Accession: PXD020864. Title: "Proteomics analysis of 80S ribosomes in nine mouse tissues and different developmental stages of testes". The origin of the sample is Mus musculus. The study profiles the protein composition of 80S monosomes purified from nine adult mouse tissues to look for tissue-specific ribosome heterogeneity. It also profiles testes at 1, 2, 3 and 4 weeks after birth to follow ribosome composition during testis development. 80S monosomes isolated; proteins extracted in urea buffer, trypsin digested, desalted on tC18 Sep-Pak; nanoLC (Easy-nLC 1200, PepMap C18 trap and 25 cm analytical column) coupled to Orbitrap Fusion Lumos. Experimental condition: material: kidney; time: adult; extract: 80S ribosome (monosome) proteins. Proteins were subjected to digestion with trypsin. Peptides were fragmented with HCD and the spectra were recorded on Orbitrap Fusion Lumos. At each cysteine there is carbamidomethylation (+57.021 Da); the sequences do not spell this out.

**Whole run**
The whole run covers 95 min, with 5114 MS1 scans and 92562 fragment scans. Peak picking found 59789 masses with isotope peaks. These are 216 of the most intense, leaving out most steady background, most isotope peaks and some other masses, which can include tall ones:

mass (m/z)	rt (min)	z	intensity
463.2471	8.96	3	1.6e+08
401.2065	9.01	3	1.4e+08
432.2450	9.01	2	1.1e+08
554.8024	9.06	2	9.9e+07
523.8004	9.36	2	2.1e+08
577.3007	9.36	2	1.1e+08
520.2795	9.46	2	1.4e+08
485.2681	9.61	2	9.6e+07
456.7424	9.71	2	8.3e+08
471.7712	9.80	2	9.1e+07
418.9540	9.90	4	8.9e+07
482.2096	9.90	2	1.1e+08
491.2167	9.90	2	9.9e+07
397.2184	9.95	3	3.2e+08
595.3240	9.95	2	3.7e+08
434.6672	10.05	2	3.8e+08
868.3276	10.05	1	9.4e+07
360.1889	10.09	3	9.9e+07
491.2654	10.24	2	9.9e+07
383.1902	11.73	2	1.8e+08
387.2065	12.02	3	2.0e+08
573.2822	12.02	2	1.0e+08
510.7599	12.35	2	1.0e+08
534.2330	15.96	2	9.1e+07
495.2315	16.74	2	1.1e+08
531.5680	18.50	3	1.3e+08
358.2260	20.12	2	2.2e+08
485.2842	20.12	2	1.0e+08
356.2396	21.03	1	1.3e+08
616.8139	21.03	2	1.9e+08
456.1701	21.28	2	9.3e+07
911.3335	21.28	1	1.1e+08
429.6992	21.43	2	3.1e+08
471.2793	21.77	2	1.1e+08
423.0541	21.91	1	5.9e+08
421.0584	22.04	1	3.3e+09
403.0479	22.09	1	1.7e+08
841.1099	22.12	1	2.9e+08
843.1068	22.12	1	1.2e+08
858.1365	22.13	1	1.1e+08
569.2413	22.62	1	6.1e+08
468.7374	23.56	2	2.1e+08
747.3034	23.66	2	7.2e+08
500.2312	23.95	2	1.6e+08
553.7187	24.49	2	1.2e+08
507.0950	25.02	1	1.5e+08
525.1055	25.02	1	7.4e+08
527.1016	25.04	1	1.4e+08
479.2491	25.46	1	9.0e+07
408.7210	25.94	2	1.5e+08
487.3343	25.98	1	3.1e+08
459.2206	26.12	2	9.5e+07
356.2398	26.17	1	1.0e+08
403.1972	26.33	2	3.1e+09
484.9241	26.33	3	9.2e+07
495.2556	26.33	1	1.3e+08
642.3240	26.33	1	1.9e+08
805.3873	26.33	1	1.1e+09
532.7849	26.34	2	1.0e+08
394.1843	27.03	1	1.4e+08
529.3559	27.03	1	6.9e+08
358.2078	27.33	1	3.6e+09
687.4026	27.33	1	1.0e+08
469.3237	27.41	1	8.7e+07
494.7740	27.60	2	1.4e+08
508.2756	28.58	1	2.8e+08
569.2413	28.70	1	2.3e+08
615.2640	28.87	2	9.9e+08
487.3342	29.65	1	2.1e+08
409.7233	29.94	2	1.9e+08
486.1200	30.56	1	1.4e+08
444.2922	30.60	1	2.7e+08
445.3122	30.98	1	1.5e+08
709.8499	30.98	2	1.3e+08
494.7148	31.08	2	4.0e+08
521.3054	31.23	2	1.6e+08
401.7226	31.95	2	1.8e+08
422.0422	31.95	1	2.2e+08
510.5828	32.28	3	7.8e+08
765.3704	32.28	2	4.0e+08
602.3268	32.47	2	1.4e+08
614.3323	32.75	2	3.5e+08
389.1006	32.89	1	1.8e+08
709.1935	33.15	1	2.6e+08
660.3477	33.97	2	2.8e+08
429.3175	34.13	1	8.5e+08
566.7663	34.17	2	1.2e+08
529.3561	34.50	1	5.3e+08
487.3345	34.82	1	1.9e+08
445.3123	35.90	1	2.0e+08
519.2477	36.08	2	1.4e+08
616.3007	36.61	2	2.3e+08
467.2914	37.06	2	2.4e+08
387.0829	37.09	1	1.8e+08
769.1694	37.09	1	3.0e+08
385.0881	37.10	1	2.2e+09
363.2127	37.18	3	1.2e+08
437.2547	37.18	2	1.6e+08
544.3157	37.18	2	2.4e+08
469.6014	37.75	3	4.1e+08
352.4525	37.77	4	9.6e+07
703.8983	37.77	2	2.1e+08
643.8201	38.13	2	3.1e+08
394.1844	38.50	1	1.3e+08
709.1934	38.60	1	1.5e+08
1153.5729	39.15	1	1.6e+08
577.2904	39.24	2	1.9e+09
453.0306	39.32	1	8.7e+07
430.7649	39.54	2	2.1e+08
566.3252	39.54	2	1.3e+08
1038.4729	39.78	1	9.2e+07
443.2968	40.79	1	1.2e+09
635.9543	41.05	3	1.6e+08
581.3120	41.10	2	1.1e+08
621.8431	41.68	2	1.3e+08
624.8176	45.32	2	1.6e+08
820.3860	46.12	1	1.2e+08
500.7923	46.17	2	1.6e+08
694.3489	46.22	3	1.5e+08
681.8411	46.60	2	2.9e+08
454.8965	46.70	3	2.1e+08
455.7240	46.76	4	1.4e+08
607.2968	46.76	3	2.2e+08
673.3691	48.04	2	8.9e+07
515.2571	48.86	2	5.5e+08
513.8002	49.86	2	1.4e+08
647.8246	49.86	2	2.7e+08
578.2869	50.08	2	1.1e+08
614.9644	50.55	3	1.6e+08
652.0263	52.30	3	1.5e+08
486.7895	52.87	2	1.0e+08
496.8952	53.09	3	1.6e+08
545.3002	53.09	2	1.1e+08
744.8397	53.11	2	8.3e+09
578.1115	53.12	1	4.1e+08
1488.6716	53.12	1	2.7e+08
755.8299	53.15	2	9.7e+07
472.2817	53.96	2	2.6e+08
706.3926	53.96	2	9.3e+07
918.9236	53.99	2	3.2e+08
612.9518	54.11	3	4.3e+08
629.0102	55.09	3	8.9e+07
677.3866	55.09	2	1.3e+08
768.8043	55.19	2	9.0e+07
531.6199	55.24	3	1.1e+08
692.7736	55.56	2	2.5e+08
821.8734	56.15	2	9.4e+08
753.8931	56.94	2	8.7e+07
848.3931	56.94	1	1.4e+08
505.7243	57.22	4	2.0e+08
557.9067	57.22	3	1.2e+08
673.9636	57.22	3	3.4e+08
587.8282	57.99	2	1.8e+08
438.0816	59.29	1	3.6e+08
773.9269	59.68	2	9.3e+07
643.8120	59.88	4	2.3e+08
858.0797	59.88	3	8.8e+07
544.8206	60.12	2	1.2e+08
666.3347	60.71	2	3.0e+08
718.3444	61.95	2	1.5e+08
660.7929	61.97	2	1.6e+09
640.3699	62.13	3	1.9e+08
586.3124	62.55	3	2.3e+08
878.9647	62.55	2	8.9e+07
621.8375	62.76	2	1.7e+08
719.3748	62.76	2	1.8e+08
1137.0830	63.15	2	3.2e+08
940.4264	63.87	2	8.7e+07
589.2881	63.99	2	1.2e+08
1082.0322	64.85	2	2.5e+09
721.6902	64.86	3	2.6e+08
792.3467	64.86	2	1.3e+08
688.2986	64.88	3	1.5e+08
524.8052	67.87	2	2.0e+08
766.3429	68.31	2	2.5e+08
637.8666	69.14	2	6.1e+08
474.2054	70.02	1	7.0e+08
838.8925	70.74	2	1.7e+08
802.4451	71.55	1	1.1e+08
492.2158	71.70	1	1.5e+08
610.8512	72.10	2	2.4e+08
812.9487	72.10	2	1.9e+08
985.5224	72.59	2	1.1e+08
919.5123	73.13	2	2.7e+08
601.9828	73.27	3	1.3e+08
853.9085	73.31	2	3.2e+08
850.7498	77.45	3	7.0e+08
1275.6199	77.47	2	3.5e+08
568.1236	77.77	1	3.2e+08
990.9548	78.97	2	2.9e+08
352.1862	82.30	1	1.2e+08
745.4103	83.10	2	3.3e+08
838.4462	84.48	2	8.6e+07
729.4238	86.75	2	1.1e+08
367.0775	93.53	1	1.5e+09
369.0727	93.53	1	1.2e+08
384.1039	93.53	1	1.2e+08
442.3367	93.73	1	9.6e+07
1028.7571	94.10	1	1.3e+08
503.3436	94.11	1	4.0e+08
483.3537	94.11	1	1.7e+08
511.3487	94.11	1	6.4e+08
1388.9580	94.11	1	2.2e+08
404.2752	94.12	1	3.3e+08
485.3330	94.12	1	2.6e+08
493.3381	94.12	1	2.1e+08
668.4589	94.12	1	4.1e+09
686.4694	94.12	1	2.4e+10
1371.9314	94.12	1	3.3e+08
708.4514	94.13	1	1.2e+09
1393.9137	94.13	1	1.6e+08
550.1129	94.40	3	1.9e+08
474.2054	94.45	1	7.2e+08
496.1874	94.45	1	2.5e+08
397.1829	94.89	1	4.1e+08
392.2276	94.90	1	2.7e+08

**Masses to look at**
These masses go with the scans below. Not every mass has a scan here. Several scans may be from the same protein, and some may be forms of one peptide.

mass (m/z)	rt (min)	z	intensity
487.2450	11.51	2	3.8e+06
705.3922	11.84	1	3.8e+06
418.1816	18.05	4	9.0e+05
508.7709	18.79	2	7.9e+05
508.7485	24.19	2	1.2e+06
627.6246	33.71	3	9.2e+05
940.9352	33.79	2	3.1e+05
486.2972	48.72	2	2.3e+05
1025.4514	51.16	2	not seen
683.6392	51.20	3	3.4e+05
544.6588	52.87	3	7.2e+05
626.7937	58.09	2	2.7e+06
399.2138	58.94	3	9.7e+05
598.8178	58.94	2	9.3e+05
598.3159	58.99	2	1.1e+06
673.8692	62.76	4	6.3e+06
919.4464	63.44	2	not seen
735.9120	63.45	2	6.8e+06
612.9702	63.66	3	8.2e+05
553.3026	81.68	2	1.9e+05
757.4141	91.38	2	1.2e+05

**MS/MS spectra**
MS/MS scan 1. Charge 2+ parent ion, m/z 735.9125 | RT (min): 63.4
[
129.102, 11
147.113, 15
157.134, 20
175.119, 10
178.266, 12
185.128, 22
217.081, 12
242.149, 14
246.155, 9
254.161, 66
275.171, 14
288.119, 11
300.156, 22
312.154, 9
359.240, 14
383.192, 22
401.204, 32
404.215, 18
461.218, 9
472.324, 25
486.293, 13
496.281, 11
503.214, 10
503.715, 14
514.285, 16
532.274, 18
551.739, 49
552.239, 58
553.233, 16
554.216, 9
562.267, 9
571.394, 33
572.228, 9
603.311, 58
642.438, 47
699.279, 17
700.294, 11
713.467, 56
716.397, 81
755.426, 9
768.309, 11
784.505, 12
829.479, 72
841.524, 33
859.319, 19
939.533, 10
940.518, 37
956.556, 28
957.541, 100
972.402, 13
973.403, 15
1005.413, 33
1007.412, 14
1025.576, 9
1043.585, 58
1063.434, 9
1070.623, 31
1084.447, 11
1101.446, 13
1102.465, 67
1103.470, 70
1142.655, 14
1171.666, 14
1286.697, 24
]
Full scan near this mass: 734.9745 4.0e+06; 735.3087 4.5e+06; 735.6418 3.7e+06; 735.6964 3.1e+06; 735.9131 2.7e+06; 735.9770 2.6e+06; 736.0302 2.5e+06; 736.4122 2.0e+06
Fragment annotation: 147.113: y1 +K; 275.171: y3 +GA; 404.215: y4 +E; 532.274: y5 +Q; 603.311: y6 +A; 716.397: y7 +L; 829.479: y8 +I; 957.541: y9 +Q; 1070.623: y10 +L; 1171.666: y11 +T; 1286.697: y12 +D; 185.128: b2 +LA; 300.156: b3 +D; 401.204: b4 +T; 514.285: b5 +L; 755.426: b7 +QI; 129.102: y1-H2O; 940.518: y9-NH3; 383.192: b4-H2O; 496.281: b5-H2O; 157.134: a2; 486.293: a5; 288.119: int ADT
ID: LADTLQILAQEGAK, probability 0.99
From: Glutathione hydrolase 1 proenzyme (Ggt1, Q60928)

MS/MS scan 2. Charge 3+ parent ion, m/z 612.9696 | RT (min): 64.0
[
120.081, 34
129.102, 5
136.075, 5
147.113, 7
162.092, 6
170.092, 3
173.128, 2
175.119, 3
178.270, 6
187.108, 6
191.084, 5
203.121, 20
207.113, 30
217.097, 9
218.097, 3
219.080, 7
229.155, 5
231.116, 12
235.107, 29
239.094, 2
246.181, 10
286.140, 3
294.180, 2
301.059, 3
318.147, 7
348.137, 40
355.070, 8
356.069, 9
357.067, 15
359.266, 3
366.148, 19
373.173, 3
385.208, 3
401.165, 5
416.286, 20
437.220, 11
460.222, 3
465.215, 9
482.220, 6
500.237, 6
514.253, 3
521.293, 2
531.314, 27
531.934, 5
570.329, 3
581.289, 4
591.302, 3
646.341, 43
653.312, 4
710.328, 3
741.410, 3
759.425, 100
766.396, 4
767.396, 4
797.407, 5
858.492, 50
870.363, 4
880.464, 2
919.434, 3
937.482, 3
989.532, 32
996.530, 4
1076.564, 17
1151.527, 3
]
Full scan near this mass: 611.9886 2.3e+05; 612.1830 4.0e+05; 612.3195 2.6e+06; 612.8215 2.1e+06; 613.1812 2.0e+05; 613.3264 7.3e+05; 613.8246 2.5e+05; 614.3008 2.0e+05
Fragment annotation: 175.119: y1 +R; 482.220: y3 +FC; 581.289: y4 +V; 710.328: y5 +E; 870.363: y6 +C; 1151.527: y9 +PAL; 766.396: b7-NH3; 187.108: a2; 120.081: imm. F
ID: DVIEKTPALCEVFCR, probability 0.90
From: Glutathione hydrolase 1 proenzyme (Ggt1, Q60928)

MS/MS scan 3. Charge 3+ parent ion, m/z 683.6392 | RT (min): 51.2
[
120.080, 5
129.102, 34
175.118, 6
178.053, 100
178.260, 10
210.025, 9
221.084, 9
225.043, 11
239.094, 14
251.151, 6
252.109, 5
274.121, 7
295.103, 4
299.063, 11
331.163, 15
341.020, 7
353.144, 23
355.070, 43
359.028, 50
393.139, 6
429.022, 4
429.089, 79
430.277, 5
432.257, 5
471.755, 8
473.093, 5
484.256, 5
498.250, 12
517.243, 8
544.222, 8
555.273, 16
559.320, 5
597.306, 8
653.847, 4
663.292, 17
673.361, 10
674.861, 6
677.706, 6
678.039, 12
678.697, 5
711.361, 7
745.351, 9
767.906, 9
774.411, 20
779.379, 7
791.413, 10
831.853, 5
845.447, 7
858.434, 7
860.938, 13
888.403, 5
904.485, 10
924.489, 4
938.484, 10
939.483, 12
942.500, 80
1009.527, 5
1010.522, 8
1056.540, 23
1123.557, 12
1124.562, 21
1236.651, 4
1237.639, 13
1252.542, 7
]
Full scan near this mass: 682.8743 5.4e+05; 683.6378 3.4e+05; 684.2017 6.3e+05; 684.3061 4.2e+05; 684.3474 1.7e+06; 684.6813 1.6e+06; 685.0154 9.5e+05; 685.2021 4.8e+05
Fragment annotation: 175.118: y1 +R; 432.257: y4 +LGS; 1252.542: y12; 831.853: y16 2+; 888.403: y17 2+ +I; 274.121: b2 +IC
ID: ICIGESHGSEMDVSDLGSR, probability 0.90
From: Single Ig IL-1-related receptor (Sigirr, Q9JLZ8)
Likely interfering peptide: SDKWIDIHNPATNEVVGR [z=3] - 331.163: b3; 430.277: y4; 517.243: b4; 559.320: y5; 673.361: y6; 745.351: b6; 774.411: y7; 845.447: y8; 858.434: b7; 942.500: y9; 1056.540: y10

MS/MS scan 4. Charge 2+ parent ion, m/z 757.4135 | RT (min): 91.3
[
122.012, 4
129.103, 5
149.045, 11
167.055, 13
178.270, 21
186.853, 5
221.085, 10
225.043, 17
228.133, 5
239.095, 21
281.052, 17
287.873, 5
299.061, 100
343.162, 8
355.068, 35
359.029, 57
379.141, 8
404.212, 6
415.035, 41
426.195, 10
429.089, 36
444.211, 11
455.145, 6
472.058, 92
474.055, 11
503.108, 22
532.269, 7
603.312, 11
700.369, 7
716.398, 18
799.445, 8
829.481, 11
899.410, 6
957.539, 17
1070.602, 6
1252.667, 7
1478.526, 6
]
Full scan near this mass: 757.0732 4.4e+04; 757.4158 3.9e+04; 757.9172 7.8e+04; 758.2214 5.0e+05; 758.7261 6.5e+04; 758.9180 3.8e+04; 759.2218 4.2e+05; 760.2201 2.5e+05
Compared with scan 1, the neutral mass is about 43.00 Da heavier. Recurring here: that scan's y4, y5, y6, y7, y8 and y9. Shifted by that mass: that scan's b2 to 228.133, b3 to 343.162, b4 to 444.211.
Fragment annotation: 404.212: y4; 532.269: y5 +Q; 603.312: y6 +A; 716.398: y7 +L; 829.481: y8 +I; 957.539: y9 +Q; 228.133: b2 +[Carbamyl]-LA; 343.162: b3 +D; 444.211: b4 +T; 426.195: b4-H2O; 129.103: a1
ID: [Carbamyl]-LADTLQILAQEGAK, probability 0.85; else something unlisted, probability 0.15
From: Glutathione hydrolase 1 proenzyme (Ggt1, Q60928)

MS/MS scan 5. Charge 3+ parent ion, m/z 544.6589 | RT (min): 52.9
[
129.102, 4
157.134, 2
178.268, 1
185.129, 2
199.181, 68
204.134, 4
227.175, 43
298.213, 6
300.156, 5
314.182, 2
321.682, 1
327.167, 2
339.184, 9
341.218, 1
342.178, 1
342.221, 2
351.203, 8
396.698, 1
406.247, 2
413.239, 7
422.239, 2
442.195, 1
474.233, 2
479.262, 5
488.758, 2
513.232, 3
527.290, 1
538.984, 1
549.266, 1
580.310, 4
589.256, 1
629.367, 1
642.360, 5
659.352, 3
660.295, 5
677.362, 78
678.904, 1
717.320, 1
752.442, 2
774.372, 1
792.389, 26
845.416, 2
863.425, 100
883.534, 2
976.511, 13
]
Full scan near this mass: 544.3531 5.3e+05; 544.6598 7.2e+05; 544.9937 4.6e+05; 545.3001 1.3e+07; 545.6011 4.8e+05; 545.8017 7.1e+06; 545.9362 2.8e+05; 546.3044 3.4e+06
Fragment annotation: 642.360: y5; 321.682: y5 2+; 883.534: y7 +LK; 629.367: y10 2+ +NFI; 678.904: y11 2+ +V; 752.442: y12 2+ +F; 527.290: y4-H2O; 538.984: precursor-NH3 3+
ID: KFVNFILKPQLER, probability 0.90
From: Single Ig IL-1-related receptor (Sigirr, Q9JLZ8)
Likely interfering peptide: LLADPTGAFGK [z=2] - 204.134: y2; 227.175: b2; 298.213: b3; 351.203: y3; 413.239: b4; 422.239: y4; 479.262: y5; 580.310: y6; 677.362: y7; 792.389: y8; 863.425: y9; 976.511: y10

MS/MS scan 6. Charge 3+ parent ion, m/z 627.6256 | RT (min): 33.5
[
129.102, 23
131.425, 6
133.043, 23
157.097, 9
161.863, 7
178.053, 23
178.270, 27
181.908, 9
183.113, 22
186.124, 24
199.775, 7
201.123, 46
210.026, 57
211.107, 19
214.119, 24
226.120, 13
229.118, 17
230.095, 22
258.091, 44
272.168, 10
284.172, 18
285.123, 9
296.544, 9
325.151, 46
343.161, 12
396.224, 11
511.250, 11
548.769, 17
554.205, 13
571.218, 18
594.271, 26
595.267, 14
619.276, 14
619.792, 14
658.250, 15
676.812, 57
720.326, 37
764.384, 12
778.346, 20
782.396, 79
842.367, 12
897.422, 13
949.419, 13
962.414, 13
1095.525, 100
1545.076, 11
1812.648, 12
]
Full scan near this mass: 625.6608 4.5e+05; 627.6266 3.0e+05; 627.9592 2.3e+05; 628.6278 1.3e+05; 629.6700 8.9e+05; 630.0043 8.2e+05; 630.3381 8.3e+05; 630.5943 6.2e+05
Fragment annotation: 284.172: y2 +HK; 782.396: y6; 897.422: y7 +D; 1095.525: y9 +PT; 676.812: y11 2+ +PC; 720.326: y12 2+ +S; 229.118: b2 +EV; 343.161: b3 +N; 129.102: y1-H2O; 619.276: y10-H2O 2+; 211.107: b2-H2O; 325.151: b3-H2O; 511.250: b5-H2O; 201.123: a2; 186.124: int VN-CO; 214.119: int VN; 230.095: int PC-CO; 258.091: int PC; 571.218: int PCPTD; 133.043: imm. C(cam)
ID: EVNVSPCPTDPCQLHK, probability 0.99
From: NPC intracellular cholesterol transporter 2 (Npc2, Q9Z0J0)

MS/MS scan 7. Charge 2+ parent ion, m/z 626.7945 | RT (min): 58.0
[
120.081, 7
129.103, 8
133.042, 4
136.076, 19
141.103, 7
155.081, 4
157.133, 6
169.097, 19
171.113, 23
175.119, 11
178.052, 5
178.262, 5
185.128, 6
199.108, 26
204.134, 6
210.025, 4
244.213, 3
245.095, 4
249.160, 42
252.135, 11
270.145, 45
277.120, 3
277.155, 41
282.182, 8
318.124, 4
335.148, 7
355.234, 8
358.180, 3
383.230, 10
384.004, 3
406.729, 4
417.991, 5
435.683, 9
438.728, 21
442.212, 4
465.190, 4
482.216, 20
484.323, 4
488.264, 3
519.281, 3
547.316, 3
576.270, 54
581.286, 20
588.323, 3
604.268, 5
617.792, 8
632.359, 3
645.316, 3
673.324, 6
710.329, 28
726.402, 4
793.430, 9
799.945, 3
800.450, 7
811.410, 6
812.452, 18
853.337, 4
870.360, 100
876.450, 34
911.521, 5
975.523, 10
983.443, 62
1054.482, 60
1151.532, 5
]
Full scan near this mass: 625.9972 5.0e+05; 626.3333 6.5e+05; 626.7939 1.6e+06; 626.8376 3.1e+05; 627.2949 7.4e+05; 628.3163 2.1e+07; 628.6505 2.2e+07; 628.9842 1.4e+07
Relative to scan 2, the neutral mass is about 584.31 Da lighter. Recurring here: that scan's y1, y3, y4, y5, y6 and y9.
Fragment annotation: 175.119: y1 +R; 335.148: y2 +C; 482.216: y3 +F; 581.286: y4 +V; 710.329: y5 +E; 870.360: y6 +C; 435.683: y6 2+; 983.443: y7 +L; 1054.482: y8 +A; 1151.532: y9 +P; 576.270: y9 2+; 199.108: b2 +TP; 270.145: b3 +A; 383.230: b4 +L; 318.124: y2-NH3; 465.190: y3-NH3; 853.337: y6-NH3; 252.135: b3-H2O; 171.113: a2; 355.234: a4; 617.792: precursor-H2O 2+; 141.103: int PA-CO; 157.133: int AL-CO; 169.097: int PA; 185.128: int AL; 282.182: int PAL; 442.212: int PALC; 120.081: imm. F; 133.042: imm. C(cam)
ID: TPALCEVFCR, probability 0.99
From: Glutathione hydrolase 1 proenzyme (Ggt1, Q60928)

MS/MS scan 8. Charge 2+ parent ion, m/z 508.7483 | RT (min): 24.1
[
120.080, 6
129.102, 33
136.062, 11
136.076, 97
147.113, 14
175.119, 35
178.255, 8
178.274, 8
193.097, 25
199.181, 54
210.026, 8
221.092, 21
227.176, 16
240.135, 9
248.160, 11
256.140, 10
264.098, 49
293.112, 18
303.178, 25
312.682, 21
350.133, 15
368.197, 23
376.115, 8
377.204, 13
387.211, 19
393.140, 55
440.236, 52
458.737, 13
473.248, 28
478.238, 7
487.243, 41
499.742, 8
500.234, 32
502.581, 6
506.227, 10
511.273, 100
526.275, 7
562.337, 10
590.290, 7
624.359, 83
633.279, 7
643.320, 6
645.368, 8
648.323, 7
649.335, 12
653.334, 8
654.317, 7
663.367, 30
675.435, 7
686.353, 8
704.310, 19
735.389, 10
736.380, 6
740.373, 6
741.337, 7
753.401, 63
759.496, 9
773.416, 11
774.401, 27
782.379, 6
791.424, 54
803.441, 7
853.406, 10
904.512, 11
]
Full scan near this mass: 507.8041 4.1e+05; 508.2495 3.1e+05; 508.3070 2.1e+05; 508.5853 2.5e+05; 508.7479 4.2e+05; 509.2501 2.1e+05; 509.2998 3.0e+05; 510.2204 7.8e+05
Fragment annotation: 175.119: y1 +R; 303.178: y2 +Q; 440.236: y3 +H; 511.273: y4 +A; 256.140: y4 2+; 624.359: y5 +L; 312.682: y5 2+; 753.401: y6 +E; 377.204: y6 2+; 458.737: y7 2+ +Y; 264.098: b2 +[Carbamyl]-GY; 393.140: b3 +E; 506.227: b4 +L; 735.389: y6-H2O; 736.380: y6-NH3; 368.197: y6-H2O 2+; 499.742: precursor-H2O 2+; 500.234: precursor-NH3 2+; 293.112: int YE; 136.076: imm. Y
ID: [Carbamyl]-GYELAHQR, probability 0.85; else something unlisted, probability 0.15
From: Glutathione hydrolase 1 proenzyme (Ggt1, Q60928)

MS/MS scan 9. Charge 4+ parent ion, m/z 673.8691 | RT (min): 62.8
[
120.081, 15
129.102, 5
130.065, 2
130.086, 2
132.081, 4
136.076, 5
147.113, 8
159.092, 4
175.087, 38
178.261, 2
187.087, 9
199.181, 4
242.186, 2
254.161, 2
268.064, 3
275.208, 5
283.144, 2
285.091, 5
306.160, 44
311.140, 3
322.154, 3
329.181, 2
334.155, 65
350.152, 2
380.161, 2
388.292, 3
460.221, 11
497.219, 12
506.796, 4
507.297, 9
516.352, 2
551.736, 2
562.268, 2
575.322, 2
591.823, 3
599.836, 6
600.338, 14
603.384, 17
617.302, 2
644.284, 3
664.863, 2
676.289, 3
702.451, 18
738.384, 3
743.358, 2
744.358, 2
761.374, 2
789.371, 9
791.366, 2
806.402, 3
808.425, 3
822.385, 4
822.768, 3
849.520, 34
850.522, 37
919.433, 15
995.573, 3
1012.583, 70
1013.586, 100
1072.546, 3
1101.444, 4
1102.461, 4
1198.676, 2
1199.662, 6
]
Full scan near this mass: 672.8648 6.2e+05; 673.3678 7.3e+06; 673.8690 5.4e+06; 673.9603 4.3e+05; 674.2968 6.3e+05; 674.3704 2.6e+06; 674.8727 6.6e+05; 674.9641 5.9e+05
Fragment annotation: none made
ID: no reliable match

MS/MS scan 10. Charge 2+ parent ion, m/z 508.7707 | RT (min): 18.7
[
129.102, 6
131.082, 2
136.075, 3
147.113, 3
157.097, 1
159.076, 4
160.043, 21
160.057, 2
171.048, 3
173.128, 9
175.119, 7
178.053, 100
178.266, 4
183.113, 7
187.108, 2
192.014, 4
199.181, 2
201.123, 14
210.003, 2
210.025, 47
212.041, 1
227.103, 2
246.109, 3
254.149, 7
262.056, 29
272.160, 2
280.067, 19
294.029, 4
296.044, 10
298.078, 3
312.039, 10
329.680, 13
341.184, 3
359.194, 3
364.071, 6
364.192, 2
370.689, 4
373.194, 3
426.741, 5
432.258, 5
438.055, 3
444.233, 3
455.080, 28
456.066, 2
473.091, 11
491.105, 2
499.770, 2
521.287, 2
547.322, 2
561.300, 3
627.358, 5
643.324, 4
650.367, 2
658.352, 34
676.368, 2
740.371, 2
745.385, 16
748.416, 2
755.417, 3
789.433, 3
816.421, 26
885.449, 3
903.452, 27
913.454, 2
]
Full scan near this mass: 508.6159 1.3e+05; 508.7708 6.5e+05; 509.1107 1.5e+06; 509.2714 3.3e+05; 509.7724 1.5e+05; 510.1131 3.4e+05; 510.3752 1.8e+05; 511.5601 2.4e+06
Fragment annotation: 175.119: y1 +R; 432.258: y4 +ASV; 561.300: y5 +E; 658.352: y6 +P; 329.680: y6 2+; 745.385: y7 +S; 373.194: y7 2+; 816.421: y8 +A; 903.452: y9 +S; 201.123: b2 +IS; 272.160: b3 +A; 359.194: b4 +S; 364.192: y7-H2O 2+; 885.449: y9-H2O; 183.113: b2-H2O; 254.149: b3-H2O; 341.184: b4-H2O; 173.128: a2; 499.770: precursor-H2O 2+; 246.109: int SAS
ID: ISASPEASVR, probability 0.99
From: Carbonic anhydrase 15 (Ca15, Q99N23)

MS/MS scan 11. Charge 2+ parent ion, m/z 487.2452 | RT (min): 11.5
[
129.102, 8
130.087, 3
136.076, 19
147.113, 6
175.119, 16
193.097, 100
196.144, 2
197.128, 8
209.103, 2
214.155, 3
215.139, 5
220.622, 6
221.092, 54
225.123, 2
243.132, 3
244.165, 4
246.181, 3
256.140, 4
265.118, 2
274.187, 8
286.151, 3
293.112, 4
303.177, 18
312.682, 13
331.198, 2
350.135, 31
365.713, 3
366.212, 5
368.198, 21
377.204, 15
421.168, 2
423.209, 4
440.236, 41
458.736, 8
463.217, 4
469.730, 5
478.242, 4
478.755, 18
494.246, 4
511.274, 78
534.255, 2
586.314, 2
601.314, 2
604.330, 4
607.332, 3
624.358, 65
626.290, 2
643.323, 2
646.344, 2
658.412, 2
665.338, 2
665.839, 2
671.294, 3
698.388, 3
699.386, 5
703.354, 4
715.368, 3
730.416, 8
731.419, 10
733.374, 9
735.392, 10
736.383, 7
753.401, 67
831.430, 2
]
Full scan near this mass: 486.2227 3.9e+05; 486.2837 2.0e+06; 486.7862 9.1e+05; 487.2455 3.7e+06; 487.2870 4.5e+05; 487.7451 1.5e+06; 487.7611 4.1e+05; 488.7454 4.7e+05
Against scan 8, the neutral mass is about 43.01 Da lighter. Recurring here: scan 8's y3, y4, y4 2+, y5, y5 2+, y6, y6 2+ and y7 2+. Shifted by that mass: that scan's b2 to 221.092, b3 to 350.135, b4 to 463.217.
Fragment annotation: 175.119: y1 +R; 303.177: y2 +Q; 440.236: y3 +H; 511.274: y4 +A; 256.140: y4 2+; 624.358: y5 +L; 312.682: y5 2+; 753.401: y6 +E; 377.204: y6 2+; 458.736: y7 2+ +Y; 221.092: b2 +GY; 350.135: b3 +E; 463.217: b4 +L; 534.255: b5 +A; 286.151: y2-NH3; 423.209: y3-NH3; 494.246: y4-NH3; 607.332: y5-NH3; 735.392: y6-H2O; 368.198: y6-H2O 2+; 193.097: a2; 478.242: precursor-H2O 2+; 209.103: int AH; 215.139: int EL-CO; 225.123: int EL-H2O; 243.132: int EL; 265.118: int YE-CO; 293.112: int YE; 136.076: imm. Y
ID: GYELAHQR, probability 0.99
From: Glutathione hydrolase 1 proenzyme (Ggt1, Q60928)

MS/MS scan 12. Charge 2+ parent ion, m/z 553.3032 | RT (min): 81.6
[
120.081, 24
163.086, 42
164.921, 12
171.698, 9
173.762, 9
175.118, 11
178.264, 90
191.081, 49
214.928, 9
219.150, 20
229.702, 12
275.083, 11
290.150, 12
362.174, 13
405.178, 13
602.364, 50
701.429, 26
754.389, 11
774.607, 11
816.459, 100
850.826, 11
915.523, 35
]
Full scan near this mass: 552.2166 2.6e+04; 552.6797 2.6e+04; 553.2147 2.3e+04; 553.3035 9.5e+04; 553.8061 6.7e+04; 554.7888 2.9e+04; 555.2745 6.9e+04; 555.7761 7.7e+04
Fragment annotation: 175.118: y1 +R; 602.364: y5; 701.429: y6 +V; 816.459: y7 +D; 915.523: y8 +V; 191.081: b1 +[Carbamyl]-F; 290.150: b2 +V; 405.178: b3 +D; 163.086: a1; 120.081: imm. F
ID: [Carbamyl]-FVDVSQVIR, probability 0.85; else something unlisted, probability 0.15
From: Glutathione hydrolase 1 proenzyme (Ggt1, Q60928)

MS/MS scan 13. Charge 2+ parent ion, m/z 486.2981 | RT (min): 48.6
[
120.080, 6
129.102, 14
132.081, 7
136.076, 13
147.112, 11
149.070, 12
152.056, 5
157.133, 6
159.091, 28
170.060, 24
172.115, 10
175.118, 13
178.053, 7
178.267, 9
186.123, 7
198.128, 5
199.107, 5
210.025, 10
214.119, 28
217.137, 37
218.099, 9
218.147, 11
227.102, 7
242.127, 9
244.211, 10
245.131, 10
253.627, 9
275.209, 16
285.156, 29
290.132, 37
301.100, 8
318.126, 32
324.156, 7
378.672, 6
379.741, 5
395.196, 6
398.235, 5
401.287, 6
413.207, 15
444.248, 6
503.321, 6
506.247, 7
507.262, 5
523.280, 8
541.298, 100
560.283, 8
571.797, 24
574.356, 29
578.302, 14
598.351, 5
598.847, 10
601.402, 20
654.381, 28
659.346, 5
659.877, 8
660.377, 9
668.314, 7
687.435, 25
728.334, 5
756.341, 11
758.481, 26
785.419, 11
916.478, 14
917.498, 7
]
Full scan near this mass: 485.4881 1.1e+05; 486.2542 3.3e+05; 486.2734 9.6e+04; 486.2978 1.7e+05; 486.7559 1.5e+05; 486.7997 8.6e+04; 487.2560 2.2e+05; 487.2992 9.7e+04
Fragment annotation: 147.112: y1 +K; 275.209: y2 +K; 503.321: y4 +LD; 574.356: y5 +A; 687.435: y6 +I; 758.481: y7 +A; 379.741: y7 2+; 214.119: b2 +[Carbamyl]-GL; 285.156: b3 +A; 398.235: b4 +I; 129.102: y1-H2O; 186.123: a2
ID: [Carbamyl]-GLAIALDKK, probability 0.80; else something unlisted, probability 0.20
From: Glutathione hydrolase 1 proenzyme (Ggt1, Q60928), if the peptide is right

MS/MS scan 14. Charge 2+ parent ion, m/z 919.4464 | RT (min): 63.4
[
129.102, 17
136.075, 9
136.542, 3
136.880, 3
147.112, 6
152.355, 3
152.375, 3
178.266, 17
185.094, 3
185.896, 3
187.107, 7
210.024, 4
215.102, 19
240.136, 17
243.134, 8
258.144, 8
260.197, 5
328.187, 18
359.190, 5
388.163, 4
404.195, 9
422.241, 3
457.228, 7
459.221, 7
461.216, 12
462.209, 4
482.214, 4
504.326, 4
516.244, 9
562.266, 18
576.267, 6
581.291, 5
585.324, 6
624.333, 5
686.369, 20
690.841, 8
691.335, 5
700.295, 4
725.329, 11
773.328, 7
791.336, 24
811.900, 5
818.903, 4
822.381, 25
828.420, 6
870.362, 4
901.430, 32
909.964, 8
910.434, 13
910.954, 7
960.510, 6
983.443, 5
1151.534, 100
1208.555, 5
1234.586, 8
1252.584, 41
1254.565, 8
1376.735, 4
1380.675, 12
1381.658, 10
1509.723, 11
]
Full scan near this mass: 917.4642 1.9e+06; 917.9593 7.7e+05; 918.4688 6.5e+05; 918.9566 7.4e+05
Fragment annotation: 482.214: y3 +FCR; 581.291: y4 +V; 870.362: y6 +CE; 983.443: y7 +L; 1151.534: y9 +PA; 576.267: y9 2+; 1252.584: y10 +T; 1380.675: y11 +K; 690.841: y11 2+; 1509.723: y12 +E; 811.900: y13 2+ +I; 215.102: b2 +DV; 328.187: b3 +I; 457.228: b4 +E; 585.324: b5 +K; 686.369: b6 +T; 1234.586: y10-H2O; 187.107: a2; 910.434: precursor-NH3 2+; 240.136: int EK-H2O; 243.134: int IE; 258.144: int EK; 359.190: int EKT
ID: DVIEKTPALCEVFCR as its M+1 isotope, probability 0.90
From: Glutathione hydrolase 1 proenzyme (Ggt1, Q60928)

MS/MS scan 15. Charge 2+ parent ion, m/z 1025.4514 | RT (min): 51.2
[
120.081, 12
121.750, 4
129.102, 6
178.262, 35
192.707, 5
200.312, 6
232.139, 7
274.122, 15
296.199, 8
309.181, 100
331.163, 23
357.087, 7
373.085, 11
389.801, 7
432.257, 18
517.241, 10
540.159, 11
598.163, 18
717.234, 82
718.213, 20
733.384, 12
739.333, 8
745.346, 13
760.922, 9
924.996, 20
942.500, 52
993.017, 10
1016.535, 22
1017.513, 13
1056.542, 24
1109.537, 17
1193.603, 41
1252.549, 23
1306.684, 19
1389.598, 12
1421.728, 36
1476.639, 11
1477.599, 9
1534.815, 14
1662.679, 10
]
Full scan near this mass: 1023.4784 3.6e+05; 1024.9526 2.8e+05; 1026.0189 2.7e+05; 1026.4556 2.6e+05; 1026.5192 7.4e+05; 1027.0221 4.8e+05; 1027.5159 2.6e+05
Fragment annotation: 432.257: y4; 733.384: y7 +VSD; 1252.549: y12; 1389.598: y13 +H; 1476.639: y14 +S; 274.122: b2 +IC
ID: ICIGESHGSEMDVSDLGSR as its M+1 isotope, probability 0.90
From: Single Ig IL-1-related receptor (Sigirr, Q9JLZ8)

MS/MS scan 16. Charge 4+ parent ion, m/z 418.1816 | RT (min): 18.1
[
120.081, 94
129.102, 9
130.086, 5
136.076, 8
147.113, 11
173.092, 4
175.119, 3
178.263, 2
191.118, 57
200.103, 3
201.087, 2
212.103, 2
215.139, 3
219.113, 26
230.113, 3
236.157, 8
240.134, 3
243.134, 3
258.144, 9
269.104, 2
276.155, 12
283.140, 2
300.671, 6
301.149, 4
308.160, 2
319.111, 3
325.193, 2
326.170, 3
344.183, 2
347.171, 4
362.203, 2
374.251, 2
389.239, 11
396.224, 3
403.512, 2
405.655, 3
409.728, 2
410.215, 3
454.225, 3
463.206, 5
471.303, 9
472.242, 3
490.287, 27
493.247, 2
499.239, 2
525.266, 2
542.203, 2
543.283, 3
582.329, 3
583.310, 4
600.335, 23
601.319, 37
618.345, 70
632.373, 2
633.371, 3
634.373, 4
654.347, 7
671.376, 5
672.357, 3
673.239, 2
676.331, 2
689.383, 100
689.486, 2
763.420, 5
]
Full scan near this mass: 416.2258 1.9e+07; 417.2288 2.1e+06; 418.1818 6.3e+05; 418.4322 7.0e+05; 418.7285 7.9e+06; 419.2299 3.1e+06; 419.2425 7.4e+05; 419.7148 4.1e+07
Fragment annotation: 147.113: y1 +K; 362.203: y3 +NT; 493.247: y4 +M; 499.239: y8 2+; 542.203: b5; 673.239: b6 +M; 405.655: b7 2+ +H; 129.102: y1-H2O; 130.086: y1-NH3; 173.092: y3-NH3 2+
ID: HGSMEMHMVHMNTK, probability 0.90
From: Carbonic anhydrase 15 (Ca15, Q99N23)
Likely interfering peptide: FAQTLEK [z=2] - 219.113: b2; 276.155: y2; 347.171: b3; 389.239: y3; 490.287: y4; 618.345: y5; 689.383: y6

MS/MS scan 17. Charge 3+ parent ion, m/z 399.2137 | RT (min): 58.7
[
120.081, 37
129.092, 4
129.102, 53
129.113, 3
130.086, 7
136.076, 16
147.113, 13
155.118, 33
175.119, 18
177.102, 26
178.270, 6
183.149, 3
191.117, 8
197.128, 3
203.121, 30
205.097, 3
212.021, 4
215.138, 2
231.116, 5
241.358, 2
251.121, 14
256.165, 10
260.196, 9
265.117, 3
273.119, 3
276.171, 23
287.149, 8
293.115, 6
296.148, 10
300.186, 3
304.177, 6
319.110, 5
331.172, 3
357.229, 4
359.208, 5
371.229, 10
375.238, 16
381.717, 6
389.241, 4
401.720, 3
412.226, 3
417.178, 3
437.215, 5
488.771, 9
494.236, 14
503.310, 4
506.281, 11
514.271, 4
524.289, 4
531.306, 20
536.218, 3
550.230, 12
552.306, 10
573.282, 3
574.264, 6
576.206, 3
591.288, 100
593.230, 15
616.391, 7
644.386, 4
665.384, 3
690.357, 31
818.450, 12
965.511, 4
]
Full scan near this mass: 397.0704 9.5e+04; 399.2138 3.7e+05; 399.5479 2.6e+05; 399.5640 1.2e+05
Fragment annotation: 175.119: y1 +R; 437.215: y3 +FD; 494.236: y4 +G; 591.288: y5 +P; 296.148: y5 2+; 690.357: y6 +V; 818.450: y7 +K; 965.511: y8 +F; 231.116: b2 +VM; 506.281: b4 +FK; 273.119: y2-NH3; 573.282: y5-H2O; 574.264: y5-NH3; 203.121: a2; 177.102: int GF-CO; 197.128: int VP; 205.097: int GF; 276.171: int FK; 375.238: int FKV; 417.178: int PGFD; 120.081: imm. F; 129.113: imm. R
ID: VMFKVPGFDR, probability 0.99
From: Acyl-coenzyme A thioesterase 13 (Acot13, Q9CQR4)

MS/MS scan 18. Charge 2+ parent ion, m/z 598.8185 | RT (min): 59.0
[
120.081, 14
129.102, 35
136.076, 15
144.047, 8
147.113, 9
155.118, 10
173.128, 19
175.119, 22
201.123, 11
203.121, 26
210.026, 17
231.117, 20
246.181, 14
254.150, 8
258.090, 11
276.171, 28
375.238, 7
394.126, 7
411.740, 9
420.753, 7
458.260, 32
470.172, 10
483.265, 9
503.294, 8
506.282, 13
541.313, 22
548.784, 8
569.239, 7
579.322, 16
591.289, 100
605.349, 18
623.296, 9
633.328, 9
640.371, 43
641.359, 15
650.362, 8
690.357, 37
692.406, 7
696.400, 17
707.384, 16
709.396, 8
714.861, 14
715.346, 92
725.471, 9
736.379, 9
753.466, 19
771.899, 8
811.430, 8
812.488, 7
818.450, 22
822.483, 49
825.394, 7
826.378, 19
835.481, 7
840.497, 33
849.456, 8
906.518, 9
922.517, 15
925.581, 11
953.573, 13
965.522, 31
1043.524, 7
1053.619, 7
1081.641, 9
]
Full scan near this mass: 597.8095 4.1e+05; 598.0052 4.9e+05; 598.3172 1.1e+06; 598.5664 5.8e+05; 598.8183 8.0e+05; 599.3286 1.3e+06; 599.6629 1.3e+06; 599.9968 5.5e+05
Fragment annotation: 175.119: y1 +R; 591.289: y5; 690.357: y6 +V; 818.450: y7 +K; 965.522: y8 +F; 483.265: y8 2+; 548.784: y9 2+ +M; 231.117: b2 +VM; 506.282: b4 +FK; 605.349: b5 +V; 203.121: a2; 254.150: int VPG; 375.238: int FKV; 120.081: imm. F
ID: VMFKVPGFDR as its M+1 isotope, probability 0.99
From: Acyl-coenzyme A thioesterase 13 (Acot13, Q9CQR4)

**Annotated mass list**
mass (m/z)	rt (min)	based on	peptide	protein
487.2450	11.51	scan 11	GYELAHQR	Ggt1
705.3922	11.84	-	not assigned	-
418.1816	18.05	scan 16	HGSMEMHMVHMNTK	Ca15
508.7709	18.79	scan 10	ISASPEASVR	Ca15
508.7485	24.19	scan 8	[Carbamyl]-GYELAHQR	Ggt1
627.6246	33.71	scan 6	EVNVSPCPTDPCQLHK	Npc2
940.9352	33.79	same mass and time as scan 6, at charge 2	EVNVSPCPTDPCQLHK	Npc2
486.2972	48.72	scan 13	[Carbamyl]-GLAIALDKK (uncertain)	Ggt1, if the peptide is right
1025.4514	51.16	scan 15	ICIGESHGSEMDVSDLGSR as its M+1 isotope	Sigirr
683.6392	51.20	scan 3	ICIGESHGSEMDVSDLGSR	Sigirr
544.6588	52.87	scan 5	KFVNFILKPQLER	Sigirr
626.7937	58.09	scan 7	TPALCEVFCR	Ggt1
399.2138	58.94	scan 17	VMFKVPGFDR	Acot13
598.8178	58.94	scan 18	VMFKVPGFDR as its M+1 isotope	Acot13
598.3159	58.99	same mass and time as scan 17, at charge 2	VMFKVPGFDR	Acot13
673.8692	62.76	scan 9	not assigned	-
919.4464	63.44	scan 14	DVIEKTPALCEVFCR as its M+1 isotope	Ggt1
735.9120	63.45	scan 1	LADTLQILAQEGAK	Ggt1
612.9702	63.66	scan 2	DVIEKTPALCEVFCR	Ggt1
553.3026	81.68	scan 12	[Carbamyl]-FVDVSQVIR	Ggt1
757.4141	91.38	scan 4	[Carbamyl]-LADTLQILAQEGAK	Ggt1

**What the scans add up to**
- Scans 1, 2, 4, 7, 8, 11, 12 and 14: 5 peptides of Glutathione hydrolase 1 proenzyme (Ggt1, Q60928). These scans cover residues 139-146, 182-196, 212-225 and 334-342 of its 568 residues. Scan 13 may belong here too.
- Scans 3, 5 and 15: 2 peptides of Single Ig IL-1-related receptor (Sigirr, Q9JLZ8). These scans cover residues 178-190 and 374-392 of its 409 residues.
- Scans 10 and 16: 2 peptides of Carbonic anhydrase 15 (Ca15, Q99N23). These scans cover residues 141-154 and 289-298 of its 324 residues.